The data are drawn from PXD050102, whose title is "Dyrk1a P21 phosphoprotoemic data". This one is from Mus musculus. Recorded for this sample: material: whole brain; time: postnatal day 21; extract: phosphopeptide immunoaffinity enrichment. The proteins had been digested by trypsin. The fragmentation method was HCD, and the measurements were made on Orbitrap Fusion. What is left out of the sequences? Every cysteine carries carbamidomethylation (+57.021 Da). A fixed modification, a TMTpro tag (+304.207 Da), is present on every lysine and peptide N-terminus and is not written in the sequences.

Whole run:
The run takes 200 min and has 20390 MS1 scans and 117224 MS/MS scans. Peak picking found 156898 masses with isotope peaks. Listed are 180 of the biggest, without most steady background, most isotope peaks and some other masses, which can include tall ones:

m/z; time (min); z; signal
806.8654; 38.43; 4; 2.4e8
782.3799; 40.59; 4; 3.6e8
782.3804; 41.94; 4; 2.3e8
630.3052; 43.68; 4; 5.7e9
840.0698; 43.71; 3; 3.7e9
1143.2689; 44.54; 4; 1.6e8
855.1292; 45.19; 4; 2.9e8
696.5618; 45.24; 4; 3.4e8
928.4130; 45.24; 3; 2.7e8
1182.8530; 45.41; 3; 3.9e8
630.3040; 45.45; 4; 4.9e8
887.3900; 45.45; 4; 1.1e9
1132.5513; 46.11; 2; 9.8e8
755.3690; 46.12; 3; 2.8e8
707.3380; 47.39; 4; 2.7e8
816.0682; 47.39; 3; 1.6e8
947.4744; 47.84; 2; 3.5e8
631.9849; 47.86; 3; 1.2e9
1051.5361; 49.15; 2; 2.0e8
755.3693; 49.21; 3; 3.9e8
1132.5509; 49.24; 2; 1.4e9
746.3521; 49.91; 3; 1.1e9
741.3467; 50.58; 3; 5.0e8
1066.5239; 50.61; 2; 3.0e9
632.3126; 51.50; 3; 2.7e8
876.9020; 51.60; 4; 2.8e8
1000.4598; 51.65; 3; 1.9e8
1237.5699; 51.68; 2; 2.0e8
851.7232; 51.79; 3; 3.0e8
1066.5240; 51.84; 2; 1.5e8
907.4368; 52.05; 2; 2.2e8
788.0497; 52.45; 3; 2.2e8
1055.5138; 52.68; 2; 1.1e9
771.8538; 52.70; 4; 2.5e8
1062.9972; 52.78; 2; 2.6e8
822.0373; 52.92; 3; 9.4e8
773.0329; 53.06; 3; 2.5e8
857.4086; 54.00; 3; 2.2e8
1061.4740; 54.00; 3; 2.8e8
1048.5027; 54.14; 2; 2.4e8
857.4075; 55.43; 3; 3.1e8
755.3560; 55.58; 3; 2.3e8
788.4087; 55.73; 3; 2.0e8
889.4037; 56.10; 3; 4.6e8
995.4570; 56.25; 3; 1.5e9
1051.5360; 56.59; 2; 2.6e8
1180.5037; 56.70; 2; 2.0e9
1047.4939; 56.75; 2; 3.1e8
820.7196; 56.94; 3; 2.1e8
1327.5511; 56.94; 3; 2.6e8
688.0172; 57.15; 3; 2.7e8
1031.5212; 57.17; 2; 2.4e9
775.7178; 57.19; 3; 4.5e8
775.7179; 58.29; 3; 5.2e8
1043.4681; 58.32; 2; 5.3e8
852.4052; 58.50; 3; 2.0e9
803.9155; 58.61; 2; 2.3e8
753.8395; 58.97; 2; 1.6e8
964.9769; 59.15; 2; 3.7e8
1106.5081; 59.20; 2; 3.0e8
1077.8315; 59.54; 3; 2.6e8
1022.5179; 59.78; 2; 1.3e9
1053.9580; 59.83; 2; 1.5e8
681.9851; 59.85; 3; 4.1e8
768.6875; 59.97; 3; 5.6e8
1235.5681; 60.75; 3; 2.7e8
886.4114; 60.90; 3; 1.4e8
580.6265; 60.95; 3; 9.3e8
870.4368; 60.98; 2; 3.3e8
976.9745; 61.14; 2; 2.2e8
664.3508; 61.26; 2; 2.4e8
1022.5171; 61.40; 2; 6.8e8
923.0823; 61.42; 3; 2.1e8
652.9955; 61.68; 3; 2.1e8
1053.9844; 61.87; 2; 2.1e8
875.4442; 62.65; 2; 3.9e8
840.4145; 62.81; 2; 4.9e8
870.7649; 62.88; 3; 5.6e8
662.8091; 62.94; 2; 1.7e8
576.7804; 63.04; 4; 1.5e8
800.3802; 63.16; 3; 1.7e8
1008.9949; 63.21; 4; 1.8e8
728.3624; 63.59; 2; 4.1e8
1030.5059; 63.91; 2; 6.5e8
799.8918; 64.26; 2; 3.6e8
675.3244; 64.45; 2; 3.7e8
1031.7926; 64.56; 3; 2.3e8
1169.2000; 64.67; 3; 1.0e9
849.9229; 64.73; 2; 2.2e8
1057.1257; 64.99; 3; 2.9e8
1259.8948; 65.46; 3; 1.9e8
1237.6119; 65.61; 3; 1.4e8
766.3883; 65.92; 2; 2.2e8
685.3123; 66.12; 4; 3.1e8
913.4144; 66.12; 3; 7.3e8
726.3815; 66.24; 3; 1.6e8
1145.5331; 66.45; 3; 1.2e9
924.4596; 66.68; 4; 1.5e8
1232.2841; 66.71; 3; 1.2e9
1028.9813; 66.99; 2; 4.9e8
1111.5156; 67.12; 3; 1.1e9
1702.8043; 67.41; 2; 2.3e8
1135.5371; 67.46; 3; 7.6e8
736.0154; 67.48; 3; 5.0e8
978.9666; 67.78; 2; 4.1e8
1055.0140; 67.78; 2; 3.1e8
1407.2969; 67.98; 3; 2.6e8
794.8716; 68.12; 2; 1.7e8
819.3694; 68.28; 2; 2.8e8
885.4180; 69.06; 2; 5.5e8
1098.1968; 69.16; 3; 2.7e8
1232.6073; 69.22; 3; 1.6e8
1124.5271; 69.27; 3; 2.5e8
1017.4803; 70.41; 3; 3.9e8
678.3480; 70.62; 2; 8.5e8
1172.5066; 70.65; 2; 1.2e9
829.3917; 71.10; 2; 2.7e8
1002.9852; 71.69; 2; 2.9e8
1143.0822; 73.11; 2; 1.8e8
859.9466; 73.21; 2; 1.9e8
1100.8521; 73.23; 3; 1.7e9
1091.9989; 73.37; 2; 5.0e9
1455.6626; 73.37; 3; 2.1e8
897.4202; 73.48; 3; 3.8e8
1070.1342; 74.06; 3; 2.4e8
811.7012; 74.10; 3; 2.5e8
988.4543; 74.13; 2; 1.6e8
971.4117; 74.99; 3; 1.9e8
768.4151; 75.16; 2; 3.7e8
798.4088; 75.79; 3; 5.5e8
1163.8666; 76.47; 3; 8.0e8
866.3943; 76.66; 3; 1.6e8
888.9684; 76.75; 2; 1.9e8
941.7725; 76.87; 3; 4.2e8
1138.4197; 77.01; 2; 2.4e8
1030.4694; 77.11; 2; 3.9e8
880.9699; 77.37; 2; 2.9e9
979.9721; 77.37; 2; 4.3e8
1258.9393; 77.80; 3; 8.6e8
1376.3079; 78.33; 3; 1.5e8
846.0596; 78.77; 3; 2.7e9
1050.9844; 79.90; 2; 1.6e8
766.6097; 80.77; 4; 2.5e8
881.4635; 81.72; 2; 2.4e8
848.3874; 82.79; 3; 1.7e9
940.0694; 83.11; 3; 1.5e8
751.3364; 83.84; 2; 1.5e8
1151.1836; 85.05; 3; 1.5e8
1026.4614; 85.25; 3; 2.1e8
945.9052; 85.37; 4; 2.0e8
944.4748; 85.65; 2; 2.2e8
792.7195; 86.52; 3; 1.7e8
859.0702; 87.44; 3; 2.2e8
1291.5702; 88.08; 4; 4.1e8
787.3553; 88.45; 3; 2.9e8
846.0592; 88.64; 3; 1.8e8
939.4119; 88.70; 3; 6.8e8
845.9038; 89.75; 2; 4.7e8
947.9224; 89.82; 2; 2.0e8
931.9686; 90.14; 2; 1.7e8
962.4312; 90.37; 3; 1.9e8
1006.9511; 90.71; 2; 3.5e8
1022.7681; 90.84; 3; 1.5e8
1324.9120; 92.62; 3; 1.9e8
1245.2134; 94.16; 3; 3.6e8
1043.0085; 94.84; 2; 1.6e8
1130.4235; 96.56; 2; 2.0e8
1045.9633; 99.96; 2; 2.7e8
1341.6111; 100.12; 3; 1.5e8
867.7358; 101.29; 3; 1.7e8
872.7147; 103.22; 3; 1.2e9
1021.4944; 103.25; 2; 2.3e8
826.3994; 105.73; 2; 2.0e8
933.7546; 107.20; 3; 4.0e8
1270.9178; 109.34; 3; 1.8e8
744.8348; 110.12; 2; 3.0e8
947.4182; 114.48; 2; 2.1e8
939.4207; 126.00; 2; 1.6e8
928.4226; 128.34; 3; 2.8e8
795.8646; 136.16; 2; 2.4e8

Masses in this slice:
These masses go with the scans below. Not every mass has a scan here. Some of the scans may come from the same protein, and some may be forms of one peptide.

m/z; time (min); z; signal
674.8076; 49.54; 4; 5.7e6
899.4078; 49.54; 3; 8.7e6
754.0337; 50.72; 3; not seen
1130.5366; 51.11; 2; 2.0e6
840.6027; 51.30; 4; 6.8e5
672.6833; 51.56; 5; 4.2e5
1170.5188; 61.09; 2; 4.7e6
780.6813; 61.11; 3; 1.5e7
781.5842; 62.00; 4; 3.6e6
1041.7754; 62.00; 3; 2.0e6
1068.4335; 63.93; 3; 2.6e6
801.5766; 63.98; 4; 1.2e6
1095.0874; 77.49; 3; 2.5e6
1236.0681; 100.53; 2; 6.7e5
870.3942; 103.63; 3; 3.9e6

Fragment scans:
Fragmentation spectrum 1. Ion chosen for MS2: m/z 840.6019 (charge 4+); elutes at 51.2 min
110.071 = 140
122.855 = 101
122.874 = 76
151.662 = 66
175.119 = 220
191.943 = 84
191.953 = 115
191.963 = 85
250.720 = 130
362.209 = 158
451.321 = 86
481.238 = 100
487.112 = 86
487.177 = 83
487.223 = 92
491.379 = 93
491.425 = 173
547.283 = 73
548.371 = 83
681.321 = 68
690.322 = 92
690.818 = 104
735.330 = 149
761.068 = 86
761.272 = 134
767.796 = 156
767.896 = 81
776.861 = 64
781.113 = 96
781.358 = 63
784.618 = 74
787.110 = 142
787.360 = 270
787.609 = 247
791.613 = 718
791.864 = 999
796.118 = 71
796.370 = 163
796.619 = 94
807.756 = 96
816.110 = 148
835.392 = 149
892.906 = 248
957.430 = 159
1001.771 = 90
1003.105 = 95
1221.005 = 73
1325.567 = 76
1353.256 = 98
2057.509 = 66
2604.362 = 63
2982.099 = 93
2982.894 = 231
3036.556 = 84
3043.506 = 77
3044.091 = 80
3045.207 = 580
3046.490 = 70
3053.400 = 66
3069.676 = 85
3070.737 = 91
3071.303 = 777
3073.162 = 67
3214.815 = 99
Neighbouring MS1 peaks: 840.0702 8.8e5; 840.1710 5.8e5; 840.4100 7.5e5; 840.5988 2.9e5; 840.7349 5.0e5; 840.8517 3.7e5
Peak identities: 892.91 -> b13++, 175.12 -> y1, 957.43 -> b14++, 362.21 -> b3++, 835.39 -> b12++, 816.11 -> p-H3PO4++++, 110.07 -> H immonium, 481.24 -> y8++, 547.28 -> b7++
Suggested sequence: FRDPGSENEFADDEHS[Phospho]T[Phospho]VEESEGRR
Assignment confidence: 0.60
Other contenders: FRDPGSENEFADDEHS[Phospho]TVEES[Phospho]EGRR (0.15); FRDPGSENEFADDEHST[Phospho]VEES[Phospho]EGRR (0.10)
Source protein: Sodium channel protein type 8 subunit alpha (Scn8a, Q9WTU3)

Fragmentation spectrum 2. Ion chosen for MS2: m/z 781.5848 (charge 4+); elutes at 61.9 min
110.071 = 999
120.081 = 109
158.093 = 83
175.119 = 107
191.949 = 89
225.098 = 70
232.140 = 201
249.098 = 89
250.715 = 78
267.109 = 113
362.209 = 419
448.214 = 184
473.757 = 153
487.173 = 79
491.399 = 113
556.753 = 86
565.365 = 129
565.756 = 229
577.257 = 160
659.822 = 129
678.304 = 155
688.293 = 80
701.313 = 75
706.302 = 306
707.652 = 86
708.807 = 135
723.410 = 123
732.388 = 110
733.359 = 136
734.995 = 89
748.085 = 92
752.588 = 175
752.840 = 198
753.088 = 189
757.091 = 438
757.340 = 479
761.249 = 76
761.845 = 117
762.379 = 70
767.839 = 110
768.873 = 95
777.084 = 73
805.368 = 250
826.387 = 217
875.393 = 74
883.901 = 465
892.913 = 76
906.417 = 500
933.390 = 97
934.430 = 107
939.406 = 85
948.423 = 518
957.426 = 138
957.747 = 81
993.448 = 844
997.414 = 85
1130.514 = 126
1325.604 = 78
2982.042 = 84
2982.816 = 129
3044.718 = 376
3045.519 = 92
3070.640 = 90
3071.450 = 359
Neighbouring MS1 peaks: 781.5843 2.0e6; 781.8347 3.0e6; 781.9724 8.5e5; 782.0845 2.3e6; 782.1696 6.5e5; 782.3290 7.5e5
Peak identities: 110.07 -> H immonium, 993.45 -> y9, 948.42 -> b14-H3PO4++, 906.42 -> y8, 757.34 -> p-H3PO4++++ 13C, 883.90 -> b13-H3PO4++, 757.09 -> p-H3PO4++++, 362.21 -> b3++, 706.30 -> y6, 805.37 -> y7, 565.76 -> y10++, 826.39 -> b12-H3PO4++, 232.14 -> y2, 448.21 -> y4, 577.26 -> y5, 473.76 -> b6-H3PO4++, 733.36 -> b10-H3PO4++, 708.81 -> b9++, 659.82 -> b9-H3PO4++, 1130.51 -> y10, 723.41 -> b3, 267.11 -> int EH, 120.08 -> F immonium, 175.12 -> y1, 768.87 -> b11-H3PO4++, 249.10 -> int EH-H2O, 556.75 -> y10-H2O++, 997.41 -> b14++, 158.09 -> y1-NH3, 688.29 -> y6-H2O, 777.08 -> p-H2O++++, 225.10 -> int HS
Suggested sequence: FRDPGS[Phospho]ENEFADDEHSTVEESEGR
Assignment confidence: 0.99
Source protein: Sodium channel protein type 8 subunit alpha (Scn8a, Q9WTU3)

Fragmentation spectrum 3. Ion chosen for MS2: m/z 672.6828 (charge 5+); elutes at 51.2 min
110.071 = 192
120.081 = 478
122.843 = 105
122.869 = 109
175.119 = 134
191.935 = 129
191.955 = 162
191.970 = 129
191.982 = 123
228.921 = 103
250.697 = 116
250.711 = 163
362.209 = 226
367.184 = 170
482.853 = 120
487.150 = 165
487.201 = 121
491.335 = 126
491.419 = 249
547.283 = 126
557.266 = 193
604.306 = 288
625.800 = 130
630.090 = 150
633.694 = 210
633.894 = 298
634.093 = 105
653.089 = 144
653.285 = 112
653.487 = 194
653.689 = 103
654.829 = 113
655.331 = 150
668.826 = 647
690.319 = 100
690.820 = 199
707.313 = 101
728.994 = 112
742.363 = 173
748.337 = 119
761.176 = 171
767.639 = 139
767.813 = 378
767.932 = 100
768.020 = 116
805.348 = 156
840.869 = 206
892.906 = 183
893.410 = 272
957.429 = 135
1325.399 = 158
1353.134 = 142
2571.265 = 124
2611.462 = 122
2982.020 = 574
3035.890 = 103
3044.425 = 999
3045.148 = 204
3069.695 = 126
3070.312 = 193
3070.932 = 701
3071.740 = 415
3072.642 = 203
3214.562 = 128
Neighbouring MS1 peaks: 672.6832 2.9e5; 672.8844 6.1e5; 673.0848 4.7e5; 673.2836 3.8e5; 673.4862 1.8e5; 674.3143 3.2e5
Peak identities: 668.83 -> b9++, 120.08 -> F immonium, 604.31 -> b8++, 893.41 -> b13++ 13C, 362.21 -> b3++, 653.49 -> p-H3PO4^5 13C2, 110.07 -> H immonium, 892.91 -> b13++, 742.36 -> b10++, 653.09 -> p-H3PO4^5, 957.43 -> b14++, 175.12 -> y1, 547.28 -> b7++, 482.85 -> y11+++, 653.29 -> p-H3PO4^5 13C, 653.69 -> p-H3PO4^5 13C3
Suggested sequence: FRDPGSENEFADDEHS[Phospho]TVEES[Phospho]EGRR
Assignment confidence: 0.50
Other contenders: FRDPGSENEFADDEHST[Phospho]VEES[Phospho]EGRR (0.30); FRDPGSENEFADDEHS[Phospho]T[Phospho]VEESEGRR (0.10)
Source protein: Sodium channel protein type 8 subunit alpha (Scn8a, Q9WTU3)

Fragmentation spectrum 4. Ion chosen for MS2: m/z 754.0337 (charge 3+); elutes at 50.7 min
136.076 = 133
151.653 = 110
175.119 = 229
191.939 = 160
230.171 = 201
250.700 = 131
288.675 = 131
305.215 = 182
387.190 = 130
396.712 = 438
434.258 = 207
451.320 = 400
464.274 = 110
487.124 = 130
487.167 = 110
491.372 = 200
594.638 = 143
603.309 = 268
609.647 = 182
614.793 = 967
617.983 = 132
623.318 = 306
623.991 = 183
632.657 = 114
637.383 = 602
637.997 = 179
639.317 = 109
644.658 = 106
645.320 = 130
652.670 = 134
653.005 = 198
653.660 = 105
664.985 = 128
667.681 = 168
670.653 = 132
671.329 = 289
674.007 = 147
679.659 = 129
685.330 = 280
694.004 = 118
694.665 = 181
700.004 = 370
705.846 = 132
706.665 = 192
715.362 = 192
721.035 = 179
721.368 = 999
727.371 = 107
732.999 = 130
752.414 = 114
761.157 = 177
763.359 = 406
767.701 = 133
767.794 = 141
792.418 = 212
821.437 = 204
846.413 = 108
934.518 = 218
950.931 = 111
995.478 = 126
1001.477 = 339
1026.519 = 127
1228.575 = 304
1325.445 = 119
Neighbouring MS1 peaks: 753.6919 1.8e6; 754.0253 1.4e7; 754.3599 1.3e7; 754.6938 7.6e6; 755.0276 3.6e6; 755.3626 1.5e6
Peak identities: 721.37 -> p-H3PO4+++, 614.79 -> b8++, 637.38 -> y3, 396.71 -> b4++, 763.36 -> b11-H3PO4++, 451.32 -> y1, 1228.58 -> b8, 671.33 -> b9++, 934.52 -> y6-H3PO4, 792.42 -> b4, 821.44 -> y5-H3PO4, 305.22 -> cleaved tag, 136.08 -> Y immonium, 705.85 -> b10-H3PO4++, 288.68 -> b2++, 1026.52 -> b6, 752.41 -> y4
Suggested sequence: RDTDAYSDLS[Phospho]DGEK
Assignment confidence: 0.90
Source protein: Protein FAM131B (Fam131b, Q3TY60)

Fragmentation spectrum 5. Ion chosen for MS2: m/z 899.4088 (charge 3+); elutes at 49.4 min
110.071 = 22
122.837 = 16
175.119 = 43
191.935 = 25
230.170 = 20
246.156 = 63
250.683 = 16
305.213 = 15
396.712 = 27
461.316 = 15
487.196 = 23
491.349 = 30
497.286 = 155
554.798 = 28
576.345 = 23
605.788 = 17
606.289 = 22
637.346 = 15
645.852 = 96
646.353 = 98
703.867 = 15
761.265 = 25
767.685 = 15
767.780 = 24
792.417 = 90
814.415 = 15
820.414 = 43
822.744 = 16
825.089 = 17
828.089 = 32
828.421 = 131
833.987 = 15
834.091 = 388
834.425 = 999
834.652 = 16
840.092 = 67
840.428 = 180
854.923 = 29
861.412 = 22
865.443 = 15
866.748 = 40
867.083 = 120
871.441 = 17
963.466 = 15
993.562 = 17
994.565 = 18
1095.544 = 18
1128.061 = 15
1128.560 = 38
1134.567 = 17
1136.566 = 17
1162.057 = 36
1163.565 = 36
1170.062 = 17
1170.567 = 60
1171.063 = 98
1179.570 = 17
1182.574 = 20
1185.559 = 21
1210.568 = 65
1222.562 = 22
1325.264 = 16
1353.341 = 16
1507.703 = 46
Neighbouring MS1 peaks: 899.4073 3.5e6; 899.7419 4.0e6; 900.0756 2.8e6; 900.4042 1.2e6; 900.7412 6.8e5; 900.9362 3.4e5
Peak identities: 497.29 -> y6++, 867.08 -> p-H3PO4+++ 13C, 646.35 -> y9-H3PO4++ 13C, 645.85 -> y9-H3PO4++, 792.42 -> b4, 1210.57 -> b8-H3PO4, 246.16 -> y2, 175.12 -> y1, 866.75 -> p-H3PO4+++, 554.80 -> y7++, 396.71 -> b4++, 576.35 -> b2, 606.29 -> b8-H3PO4++ 13C, 994.57 -> y6 13C, 1095.54 -> b7-H3PO4, 993.56 -> y6, 605.79 -> b8-H3PO4++, 305.21 -> cleaved tag, 461.32 -> b1
Suggested sequence: RDTDAYS[Phospho]DLS[Phospho]DGEKEAR
Assignment confidence: 0.99
Source protein: Protein FAM131B (Fam131b, Q3TY60)

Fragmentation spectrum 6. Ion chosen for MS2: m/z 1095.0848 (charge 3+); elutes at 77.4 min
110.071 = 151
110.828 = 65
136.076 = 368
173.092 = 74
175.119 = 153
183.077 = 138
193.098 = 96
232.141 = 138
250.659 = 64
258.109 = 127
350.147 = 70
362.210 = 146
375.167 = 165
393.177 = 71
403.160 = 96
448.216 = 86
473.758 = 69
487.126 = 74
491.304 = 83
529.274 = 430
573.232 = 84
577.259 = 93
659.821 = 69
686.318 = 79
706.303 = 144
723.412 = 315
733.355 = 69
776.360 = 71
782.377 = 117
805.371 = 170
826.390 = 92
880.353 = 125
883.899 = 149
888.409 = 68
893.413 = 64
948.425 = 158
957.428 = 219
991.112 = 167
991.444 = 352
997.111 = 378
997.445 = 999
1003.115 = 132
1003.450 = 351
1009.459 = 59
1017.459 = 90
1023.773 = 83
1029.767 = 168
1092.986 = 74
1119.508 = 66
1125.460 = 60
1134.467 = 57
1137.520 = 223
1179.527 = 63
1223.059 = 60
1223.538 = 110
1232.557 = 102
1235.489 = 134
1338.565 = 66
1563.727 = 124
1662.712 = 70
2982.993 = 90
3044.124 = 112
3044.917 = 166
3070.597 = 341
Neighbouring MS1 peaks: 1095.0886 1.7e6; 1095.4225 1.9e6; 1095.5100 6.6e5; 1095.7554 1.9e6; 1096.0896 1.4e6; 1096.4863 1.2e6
Compared with scan 2, this peptide measures about 159.92 Da heavier. Recurring here: scan 2's b3, b3++, y1, y2, y4, y5, y6 and y7.
Peak identities: 723.41 -> b3, 805.37 -> y7, 948.43 -> b14-H3PO4++, 175.12 -> y1, 110.07 -> H immonium, 883.90 -> b13-H3PO4++, 362.21 -> b3++, 706.30 -> y6, 232.14 -> y2, 577.26 -> y5, 826.39 -> b12-H3PO4++, 448.22 -> y4, 473.76 -> b6-H3PO4++, 733.36 -> b10-H3PO4++, 659.82 -> b9-H3PO4++, 888.41 -> y8-H3PO4
Suggested sequence: FRDPGS[Phospho]ENEFADDEHS[Phospho]T[Phospho]VEESEGR
Assignment confidence: 0.95
Source protein: Sodium channel protein type 8 subunit alpha (Scn8a, Q9WTU3)

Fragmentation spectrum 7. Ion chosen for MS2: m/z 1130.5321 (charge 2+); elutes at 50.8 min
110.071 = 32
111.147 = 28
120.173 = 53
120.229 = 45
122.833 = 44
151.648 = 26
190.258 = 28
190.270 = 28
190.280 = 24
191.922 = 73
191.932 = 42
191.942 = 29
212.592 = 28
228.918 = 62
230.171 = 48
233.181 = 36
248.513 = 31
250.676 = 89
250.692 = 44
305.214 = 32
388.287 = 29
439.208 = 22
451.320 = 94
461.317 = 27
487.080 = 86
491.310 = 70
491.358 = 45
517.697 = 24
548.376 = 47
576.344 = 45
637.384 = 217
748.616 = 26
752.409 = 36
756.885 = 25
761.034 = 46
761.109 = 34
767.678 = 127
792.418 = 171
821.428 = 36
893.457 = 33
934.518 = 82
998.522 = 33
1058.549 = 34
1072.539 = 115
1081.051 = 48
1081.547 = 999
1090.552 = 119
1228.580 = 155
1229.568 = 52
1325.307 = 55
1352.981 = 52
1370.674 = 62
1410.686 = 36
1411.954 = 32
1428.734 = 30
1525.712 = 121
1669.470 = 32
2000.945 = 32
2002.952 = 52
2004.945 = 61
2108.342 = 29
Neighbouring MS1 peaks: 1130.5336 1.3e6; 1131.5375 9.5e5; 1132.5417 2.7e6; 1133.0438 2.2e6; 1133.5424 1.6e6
The same neutral mass as scan 4, in a different charge state and at about the same time. Shared peaks include that scan's b4, b8, y1, y3 and y4.
Peak identities: 1081.55 -> p-H3PO4++, 637.38 -> y3, 792.42 -> b4, 1228.58 -> b8, 1525.71 -> b11-H3PO4, 451.32 -> y1, 934.52 -> y6-H3PO4, 1370.67 -> y10-H3PO4, 576.34 -> b2, 1410.69 -> b10-H3PO4, 752.41 -> y4, 821.43 -> y5-H3PO4, 305.21 -> cleaved tag, 461.32 -> b1
Suggested sequence: RDTDAYSDLS[Phospho]DGEK
Assignment confidence: 0.99
Source protein: Protein FAM131B (Fam131b, Q3TY60)

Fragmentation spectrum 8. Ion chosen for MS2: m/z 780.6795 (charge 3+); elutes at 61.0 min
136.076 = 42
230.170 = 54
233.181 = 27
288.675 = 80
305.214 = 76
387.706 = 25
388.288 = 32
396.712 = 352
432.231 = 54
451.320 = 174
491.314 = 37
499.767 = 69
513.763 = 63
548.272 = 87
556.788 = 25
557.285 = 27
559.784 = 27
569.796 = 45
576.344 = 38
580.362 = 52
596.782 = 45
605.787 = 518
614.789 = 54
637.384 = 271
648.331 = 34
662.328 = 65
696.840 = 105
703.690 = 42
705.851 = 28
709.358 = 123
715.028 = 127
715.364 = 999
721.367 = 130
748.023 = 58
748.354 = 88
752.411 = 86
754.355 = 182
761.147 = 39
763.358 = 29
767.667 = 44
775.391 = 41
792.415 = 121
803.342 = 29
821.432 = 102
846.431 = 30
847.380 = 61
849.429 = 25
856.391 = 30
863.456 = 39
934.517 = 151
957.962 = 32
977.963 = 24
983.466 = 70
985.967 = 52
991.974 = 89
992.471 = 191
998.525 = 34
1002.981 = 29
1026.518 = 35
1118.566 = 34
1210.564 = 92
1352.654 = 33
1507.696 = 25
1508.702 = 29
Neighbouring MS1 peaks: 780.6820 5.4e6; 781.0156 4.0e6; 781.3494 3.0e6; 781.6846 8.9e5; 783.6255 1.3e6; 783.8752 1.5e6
Against scan 4, this peptide measures about 79.94 Da heavier. The peaks in common include that scan's b2++, b4, b4++, b6, y1, y3 and y4.
Peak identities: 605.79 -> b8-H3PO4++, 396.71 -> b4++, 637.38 -> y3, 451.32 -> y1, 934.52 -> y6-H3PO4, 792.42 -> b4, 821.43 -> y5-H3PO4, 1210.56 -> b8-H3PO4, 748.35 -> p-H3PO4+++ 13C, 548.27 -> b7-H3PO4++, 752.41 -> y4, 288.68 -> b2++, 305.21 -> cleaved tag, 662.33 -> b9-H3PO4++, 513.76 -> b6++, 748.02 -> p-H3PO4+++, 432.23 -> b5++, 580.36 -> y2, 136.08 -> Y immonium, 775.39 -> b4-NH3, 863.46 -> b5, 576.34 -> b2, 1026.52 -> b6, 998.53 -> a6, 846.43 -> b5-NH3, 803.34 -> b11-H3PO4++, 387.71 -> b4-H2O++
Suggested sequence: RDTDAYS[Phospho]DLS[Phospho]DGEK
Assignment confidence: 0.99
Source protein: Protein FAM131B (Fam131b, Q3TY60)

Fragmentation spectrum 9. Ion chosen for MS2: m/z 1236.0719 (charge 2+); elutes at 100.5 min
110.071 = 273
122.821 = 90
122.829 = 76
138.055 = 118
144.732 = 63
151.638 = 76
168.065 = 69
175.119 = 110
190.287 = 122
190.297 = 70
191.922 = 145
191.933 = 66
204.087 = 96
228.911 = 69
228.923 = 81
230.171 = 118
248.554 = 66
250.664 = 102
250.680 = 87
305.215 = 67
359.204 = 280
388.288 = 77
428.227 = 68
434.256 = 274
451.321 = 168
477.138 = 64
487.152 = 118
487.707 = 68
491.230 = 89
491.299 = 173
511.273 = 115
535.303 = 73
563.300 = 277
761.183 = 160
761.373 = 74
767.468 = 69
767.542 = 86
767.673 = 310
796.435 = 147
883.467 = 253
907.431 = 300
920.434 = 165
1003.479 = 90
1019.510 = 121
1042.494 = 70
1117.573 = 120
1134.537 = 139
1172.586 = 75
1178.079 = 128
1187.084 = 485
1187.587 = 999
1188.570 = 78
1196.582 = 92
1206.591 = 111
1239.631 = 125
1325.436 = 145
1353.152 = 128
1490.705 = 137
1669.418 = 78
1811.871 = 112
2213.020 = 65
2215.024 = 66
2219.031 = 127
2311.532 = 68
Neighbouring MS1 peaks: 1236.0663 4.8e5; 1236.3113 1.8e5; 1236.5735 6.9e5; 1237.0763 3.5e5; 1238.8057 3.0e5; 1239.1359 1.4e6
Peak identities: 1187.59 -> p-H3PO4++ 13C, 1187.08 -> p-H3PO4++, 359.20 -> y3, 563.30 -> b2, 434.26 -> b1, 883.47 -> y9-H3PO4, 920.43 -> b5, 796.44 -> y8-H3PO4, 1134.54 -> b7, 1490.71 -> b10, 1239.63 -> y12-H3PO4, 1019.51 -> b6, 175.12 -> y1, 491.23 -> y9++, 535.30 -> a2, 428.23 -> y4-H3PO4, 305.22 -> cleaved tag
Suggested sequence: EEPMEVDIQDSPASIS[Phospho]PSR
Assignment confidence: 0.95
Source protein: Zinc finger protein 827 (Znf827, Q505G8)

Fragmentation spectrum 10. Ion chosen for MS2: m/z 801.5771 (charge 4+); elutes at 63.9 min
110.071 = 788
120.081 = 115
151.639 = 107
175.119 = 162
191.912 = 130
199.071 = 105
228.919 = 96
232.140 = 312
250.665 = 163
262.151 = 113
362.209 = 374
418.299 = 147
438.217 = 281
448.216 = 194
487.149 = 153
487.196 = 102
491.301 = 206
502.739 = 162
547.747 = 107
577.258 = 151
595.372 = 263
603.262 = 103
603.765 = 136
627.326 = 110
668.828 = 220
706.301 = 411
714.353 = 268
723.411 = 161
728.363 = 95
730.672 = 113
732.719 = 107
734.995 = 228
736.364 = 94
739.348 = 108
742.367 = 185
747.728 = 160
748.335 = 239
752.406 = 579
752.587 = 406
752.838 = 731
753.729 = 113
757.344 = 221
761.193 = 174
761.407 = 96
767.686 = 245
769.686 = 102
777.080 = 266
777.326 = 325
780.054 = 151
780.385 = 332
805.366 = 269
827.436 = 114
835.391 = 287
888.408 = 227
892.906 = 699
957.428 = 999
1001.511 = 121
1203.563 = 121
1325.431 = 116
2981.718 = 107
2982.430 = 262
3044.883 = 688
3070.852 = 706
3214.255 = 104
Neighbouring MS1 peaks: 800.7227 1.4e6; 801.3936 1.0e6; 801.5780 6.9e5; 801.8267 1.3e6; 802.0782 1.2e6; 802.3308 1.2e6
Compared with scan 6, this peptide measures about 79.95 Da lighter. The peaks in common include that scan's b3, b3++, y1, y2, y4, y5, y6 and y7.
Peak identities: 957.43 -> b14++, 110.07 -> H immonium, 892.91 -> b13++, 706.30 -> y6, 362.21 -> b3++, 777.33 -> p-H3PO4++++ 13C, 232.14 -> y2, 835.39 -> b12++, 805.37 -> y7, 777.08 -> p-H3PO4++++, 888.41 -> y8-H3PO4, 668.83 -> b9++, 448.22 -> y4, 742.37 -> b10++, 175.12 -> y1, 723.41 -> b3, 577.26 -> y5, 120.08 -> F immonium
Suggested sequence: FRDPGSENEFADDEHS[Phospho]T[Phospho]VEESEGR
Assignment confidence: 0.99
Source protein: Sodium channel protein type 8 subunit alpha (Scn8a, Q9WTU3)

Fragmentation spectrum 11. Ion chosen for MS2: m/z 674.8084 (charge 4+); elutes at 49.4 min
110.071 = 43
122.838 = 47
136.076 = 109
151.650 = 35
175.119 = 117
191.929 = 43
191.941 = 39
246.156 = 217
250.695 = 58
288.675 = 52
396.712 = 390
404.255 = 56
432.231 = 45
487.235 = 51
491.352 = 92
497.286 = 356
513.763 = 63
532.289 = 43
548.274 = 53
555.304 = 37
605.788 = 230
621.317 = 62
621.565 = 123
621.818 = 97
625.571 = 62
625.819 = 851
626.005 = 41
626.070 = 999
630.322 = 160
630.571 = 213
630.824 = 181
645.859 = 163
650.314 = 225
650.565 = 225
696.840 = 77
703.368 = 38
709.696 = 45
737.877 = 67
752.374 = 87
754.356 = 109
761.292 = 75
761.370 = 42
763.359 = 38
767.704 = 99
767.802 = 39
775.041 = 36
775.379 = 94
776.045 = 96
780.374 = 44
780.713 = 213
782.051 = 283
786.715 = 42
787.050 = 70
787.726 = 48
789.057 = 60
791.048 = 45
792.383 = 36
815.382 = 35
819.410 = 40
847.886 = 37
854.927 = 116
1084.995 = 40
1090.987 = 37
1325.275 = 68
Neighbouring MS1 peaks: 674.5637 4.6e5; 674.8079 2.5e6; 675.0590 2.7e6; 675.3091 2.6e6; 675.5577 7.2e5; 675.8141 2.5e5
Same neutral mass as scan 5, in a different charge state and at about the same time. Shared peaks include that scan's b4++, y1, y2 and y6++.
Peak identities: 396.71 -> b4++, 497.29 -> y6++, 605.79 -> b8-H3PO4++, 650.31 -> p-H3PO4++++, 650.57 -> p-H3PO4++++ 13C, 246.16 -> y2, 645.86 -> y9-H3PO4++, 175.12 -> y1, 136.08 -> Y immonium, 513.76 -> b6++, 404.26 -> y4++, 548.27 -> b7-H3PO4++, 288.68 -> b2++, 432.23 -> b5++, 703.37 -> y10-H3PO4++
Suggested sequence: RDTDAYS[Phospho]DLS[Phospho]DGEKEAR
Assignment confidence: 0.99
Source protein: Protein FAM131B (Fam131b, Q3TY60)

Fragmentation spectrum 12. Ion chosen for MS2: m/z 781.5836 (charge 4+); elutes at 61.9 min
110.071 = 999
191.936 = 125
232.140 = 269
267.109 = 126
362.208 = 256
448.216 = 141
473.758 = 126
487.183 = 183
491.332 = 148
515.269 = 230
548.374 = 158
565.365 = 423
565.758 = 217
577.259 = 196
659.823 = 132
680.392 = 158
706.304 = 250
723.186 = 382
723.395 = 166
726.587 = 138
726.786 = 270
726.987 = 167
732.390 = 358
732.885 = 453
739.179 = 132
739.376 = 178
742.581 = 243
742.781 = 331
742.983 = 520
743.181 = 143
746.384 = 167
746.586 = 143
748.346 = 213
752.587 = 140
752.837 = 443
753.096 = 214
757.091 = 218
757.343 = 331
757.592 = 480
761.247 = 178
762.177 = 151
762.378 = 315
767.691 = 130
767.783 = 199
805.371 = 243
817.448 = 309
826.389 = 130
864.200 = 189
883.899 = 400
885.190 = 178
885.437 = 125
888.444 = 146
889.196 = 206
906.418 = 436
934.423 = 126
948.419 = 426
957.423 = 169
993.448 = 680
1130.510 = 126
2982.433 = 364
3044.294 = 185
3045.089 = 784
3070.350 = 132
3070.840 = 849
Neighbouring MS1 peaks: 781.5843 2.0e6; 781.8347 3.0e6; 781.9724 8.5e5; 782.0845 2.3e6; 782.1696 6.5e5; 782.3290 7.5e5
The same precursor as scan 2 and at about the same time. Recurring here: that scan's y4, y5, y6, y7, y8, y9, y10 and y10++.
Peak identities: 110.07 -> H immonium, 993.45 -> y9, 757.59 -> p-H3PO4++++ 13C2, 906.42 -> y8, 948.42 -> b14-H3PO4++, 883.90 -> b13-H3PO4++, 757.34 -> p-H3PO4++++ 13C, 232.14 -> y2, 362.21 -> b3++, 706.30 -> y6, 805.37 -> y7, 757.09 -> p-H3PO4++++, 565.76 -> y10++, 577.26 -> y5, 448.22 -> y4, 659.82 -> b9-H3PO4++, 826.39 -> b12-H3PO4++, 1130.51 -> y10, 473.76 -> b6-H3PO4++
Suggested sequence: FRDPGS[Phospho]ENEFADDEHSTVEESEGR
Assignment confidence: 0.99
Source protein: Sodium channel protein type 8 subunit alpha (Scn8a, Q9WTU3)

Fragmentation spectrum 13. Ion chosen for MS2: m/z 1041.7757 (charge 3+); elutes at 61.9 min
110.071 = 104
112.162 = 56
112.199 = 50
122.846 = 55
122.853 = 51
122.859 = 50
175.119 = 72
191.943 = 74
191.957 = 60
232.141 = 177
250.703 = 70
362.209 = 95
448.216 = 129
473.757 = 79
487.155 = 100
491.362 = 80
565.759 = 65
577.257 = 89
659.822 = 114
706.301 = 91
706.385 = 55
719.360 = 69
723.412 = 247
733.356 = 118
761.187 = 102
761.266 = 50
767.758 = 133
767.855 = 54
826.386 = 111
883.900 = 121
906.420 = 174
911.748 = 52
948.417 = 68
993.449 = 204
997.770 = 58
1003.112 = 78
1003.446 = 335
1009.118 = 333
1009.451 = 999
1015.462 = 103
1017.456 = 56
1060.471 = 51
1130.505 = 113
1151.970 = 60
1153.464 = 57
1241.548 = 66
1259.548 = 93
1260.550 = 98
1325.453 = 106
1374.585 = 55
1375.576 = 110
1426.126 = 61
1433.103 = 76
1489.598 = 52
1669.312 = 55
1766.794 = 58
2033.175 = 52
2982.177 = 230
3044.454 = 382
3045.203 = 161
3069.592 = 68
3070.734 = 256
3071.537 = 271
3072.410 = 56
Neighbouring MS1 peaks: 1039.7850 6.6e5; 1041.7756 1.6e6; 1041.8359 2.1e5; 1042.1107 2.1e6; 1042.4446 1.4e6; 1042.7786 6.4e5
The same neutral mass as scan 12, at another charge and at about the same time. Shared peaks include that scan's y2, y4, y5, y6, y8, y9, y10 and y10++.
Peak identities: 1009.45 -> p-H3PO4+++ 13C, 1009.12 -> p-H3PO4+++, 723.41 -> b3, 993.45 -> y9, 232.14 -> y2, 906.42 -> y8, 448.22 -> y4, 883.90 -> b13-H3PO4++, 733.36 -> b10-H3PO4++, 659.82 -> b9-H3PO4++, 1130.51 -> y10, 826.39 -> b12-H3PO4++, 110.07 -> H immonium, 1260.55 -> y11 13C, 362.21 -> b3++, 1259.55 -> y11, 706.30 -> y6, 577.26 -> y5, 473.76 -> b6-H3PO4++, 175.12 -> y1, 948.42 -> b14-H3PO4++, 1241.55 -> y11-H2O, 565.76 -> y10++, 1426.13 -> b23-H3PO4++, 1151.97 -> y21-H3PO4++, 1766.79 -> b13-H3PO4, 706.39 -> b3-NH3, 1374.59 -> y12, 1489.60 -> y13, 1060.47 -> b16-H3PO4++
Suggested sequence: FRDPGS[Phospho]ENEFADDEHSTVEESEGR
Assignment confidence: 0.99
Source protein: Sodium channel protein type 8 subunit alpha (Scn8a, Q9WTU3)

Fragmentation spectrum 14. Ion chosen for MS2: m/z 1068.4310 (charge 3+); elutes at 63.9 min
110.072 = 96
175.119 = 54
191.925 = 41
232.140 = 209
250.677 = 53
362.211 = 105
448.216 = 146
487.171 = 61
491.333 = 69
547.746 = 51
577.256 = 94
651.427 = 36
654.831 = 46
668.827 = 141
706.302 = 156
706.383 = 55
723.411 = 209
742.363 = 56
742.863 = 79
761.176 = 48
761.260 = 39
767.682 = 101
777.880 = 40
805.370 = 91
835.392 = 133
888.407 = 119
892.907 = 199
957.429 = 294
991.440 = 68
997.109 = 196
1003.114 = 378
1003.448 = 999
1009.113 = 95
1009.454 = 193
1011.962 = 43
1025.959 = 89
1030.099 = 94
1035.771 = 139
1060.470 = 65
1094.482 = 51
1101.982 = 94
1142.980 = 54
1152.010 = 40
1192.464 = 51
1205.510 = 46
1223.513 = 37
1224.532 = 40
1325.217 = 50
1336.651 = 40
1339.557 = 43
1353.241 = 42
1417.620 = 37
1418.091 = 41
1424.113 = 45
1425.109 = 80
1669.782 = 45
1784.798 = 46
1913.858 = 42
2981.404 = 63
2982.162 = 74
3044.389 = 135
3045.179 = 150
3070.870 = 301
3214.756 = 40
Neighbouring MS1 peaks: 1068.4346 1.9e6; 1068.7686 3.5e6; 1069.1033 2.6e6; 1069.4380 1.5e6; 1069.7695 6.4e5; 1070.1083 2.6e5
Same neutral mass as scan 10, in a different charge state and at about the same time. The peaks in common include scan 10's b13++, b14++, y1, y2, y4, y5, y6 and y7.
Peak identities: 957.43 -> b14++, 723.41 -> b3, 232.14 -> y2, 892.91 -> b13++, 706.30 -> y6, 448.22 -> y4, 668.83 -> b9++, 1035.77 -> p-H3PO4+++, 835.39 -> b12++, 888.41 -> y8-H3PO4, 362.21 -> b3++, 110.07 -> H immonium, 577.26 -> y5, 805.37 -> y7, 1025.96 -> b15++, 742.86 -> b10++ 13C, 1060.47 -> b16-H3PO4++, 742.36 -> b10++, 706.38 -> b3-NH3, 175.12 -> y1, 1192.46 -> y10-H3PO4, 1784.80 -> b13, 1669.78 -> b12, 1913.86 -> b14, 1336.65 -> b9, 777.88 -> b11++
Suggested sequence: FRDPGSENEFADDEHS[Phospho]T[Phospho]VEESEGR
Assignment confidence: 0.99
Source protein: Sodium channel protein type 8 subunit alpha (Scn8a, Q9WTU3)

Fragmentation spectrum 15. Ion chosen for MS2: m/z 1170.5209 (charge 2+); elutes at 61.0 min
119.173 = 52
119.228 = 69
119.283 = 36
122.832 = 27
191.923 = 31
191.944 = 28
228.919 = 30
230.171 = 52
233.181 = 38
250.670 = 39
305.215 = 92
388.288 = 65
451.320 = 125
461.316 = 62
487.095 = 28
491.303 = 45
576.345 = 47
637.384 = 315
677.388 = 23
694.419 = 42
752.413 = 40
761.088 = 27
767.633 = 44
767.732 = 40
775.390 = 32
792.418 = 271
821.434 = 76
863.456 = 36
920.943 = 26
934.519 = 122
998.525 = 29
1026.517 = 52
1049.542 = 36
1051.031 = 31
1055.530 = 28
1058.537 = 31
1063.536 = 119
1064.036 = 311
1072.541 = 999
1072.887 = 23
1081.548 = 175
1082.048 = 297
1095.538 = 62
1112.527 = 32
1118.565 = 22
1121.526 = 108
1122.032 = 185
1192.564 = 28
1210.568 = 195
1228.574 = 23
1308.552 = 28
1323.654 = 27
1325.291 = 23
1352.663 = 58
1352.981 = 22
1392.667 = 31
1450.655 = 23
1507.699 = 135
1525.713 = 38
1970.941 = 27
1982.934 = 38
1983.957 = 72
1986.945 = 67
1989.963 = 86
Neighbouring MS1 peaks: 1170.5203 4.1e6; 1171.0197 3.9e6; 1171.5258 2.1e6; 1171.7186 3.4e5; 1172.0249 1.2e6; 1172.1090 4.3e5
Same neutral mass as scan 8, at another charge and at about the same time. Recurring here: that scan's b2, b4, b5, b6, y1, y3 and y4.
Peak identities: 637.38 -> y3, 792.42 -> b4, 1210.57 -> b8-H3PO4, 1122.03 -> p-H3PO4++ 13C, 451.32 -> y1, 934.52 -> y6-H3PO4, 1121.53 -> p-H3PO4++, 305.22 -> cleaved tag, 821.43 -> y5-H3PO4, 1095.54 -> b7-H3PO4, 461.32 -> b1, 1026.52 -> b6, 576.35 -> b2, 752.41 -> y4, 1049.54 -> y7-H3PO4, 863.46 -> b5, 775.39 -> b4-NH3, 998.53 -> a6, 1308.55 -> b8, 1323.65 -> b9-H3PO4, 1450.66 -> y10-H3PO4, 677.39 -> b3
Suggested sequence: RDTDAYS[Phospho]DLS[Phospho]DGEK
Assignment confidence: 0.99
Source protein: Protein FAM131B (Fam131b, Q3TY60)

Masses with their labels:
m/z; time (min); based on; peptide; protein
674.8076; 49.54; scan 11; RDTDAYS[Phospho]DLS[Phospho]DGEKEAR; Fam131b
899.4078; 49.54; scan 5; RDTDAYS[Phospho]DLS[Phospho]DGEKEAR; Fam131b
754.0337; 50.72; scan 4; RDTDAYSDLS[Phospho]DGEK; Fam131b
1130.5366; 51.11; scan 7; RDTDAYSDLS[Phospho]DGEK; Fam131b
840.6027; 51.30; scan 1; FRDPGSENEFADDEHS[Phospho]T[Phospho]VEESEGRR (site uncertain); Scn8a
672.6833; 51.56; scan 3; FRDPGSENEFADDEHS[Phospho]TVEES[Phospho]EGRR (site uncertain); Scn8a
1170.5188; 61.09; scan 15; RDTDAYS[Phospho]DLS[Phospho]DGEK; Fam131b
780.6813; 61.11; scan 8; RDTDAYS[Phospho]DLS[Phospho]DGEK; Fam131b
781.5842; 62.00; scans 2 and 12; FRDPGS[Phospho]ENEFADDEHSTVEESEGR; Scn8a
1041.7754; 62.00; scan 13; FRDPGS[Phospho]ENEFADDEHSTVEESEGR; Scn8a
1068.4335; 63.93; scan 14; FRDPGSENEFADDEHS[Phospho]T[Phospho]VEESEGR; Scn8a
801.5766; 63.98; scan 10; FRDPGSENEFADDEHS[Phospho]T[Phospho]VEESEGR; Scn8a
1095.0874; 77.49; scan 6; FRDPGS[Phospho]ENEFADDEHS[Phospho]T[Phospho]VEESEGR; Scn8a
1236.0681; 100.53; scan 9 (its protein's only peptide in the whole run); EEPMEVDIQDSPASIS[Phospho]PSR; Znf827 (rests on one peptide)
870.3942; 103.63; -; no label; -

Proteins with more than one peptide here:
- Scans 1, 2, 3, 6, 10, 12, 13 and 14: 2 peptides of Sodium channel protein type 8 subunit alpha (Scn8a, Q9WTU3). These scans cover residues 574-598 of its 1978 residues.
- Scans 4, 5, 7, 8, 11 and 15: 2 peptides of Protein FAM131B (Fam131b, Q3TY60). These scans cover residues 108-124 of its 332 residues.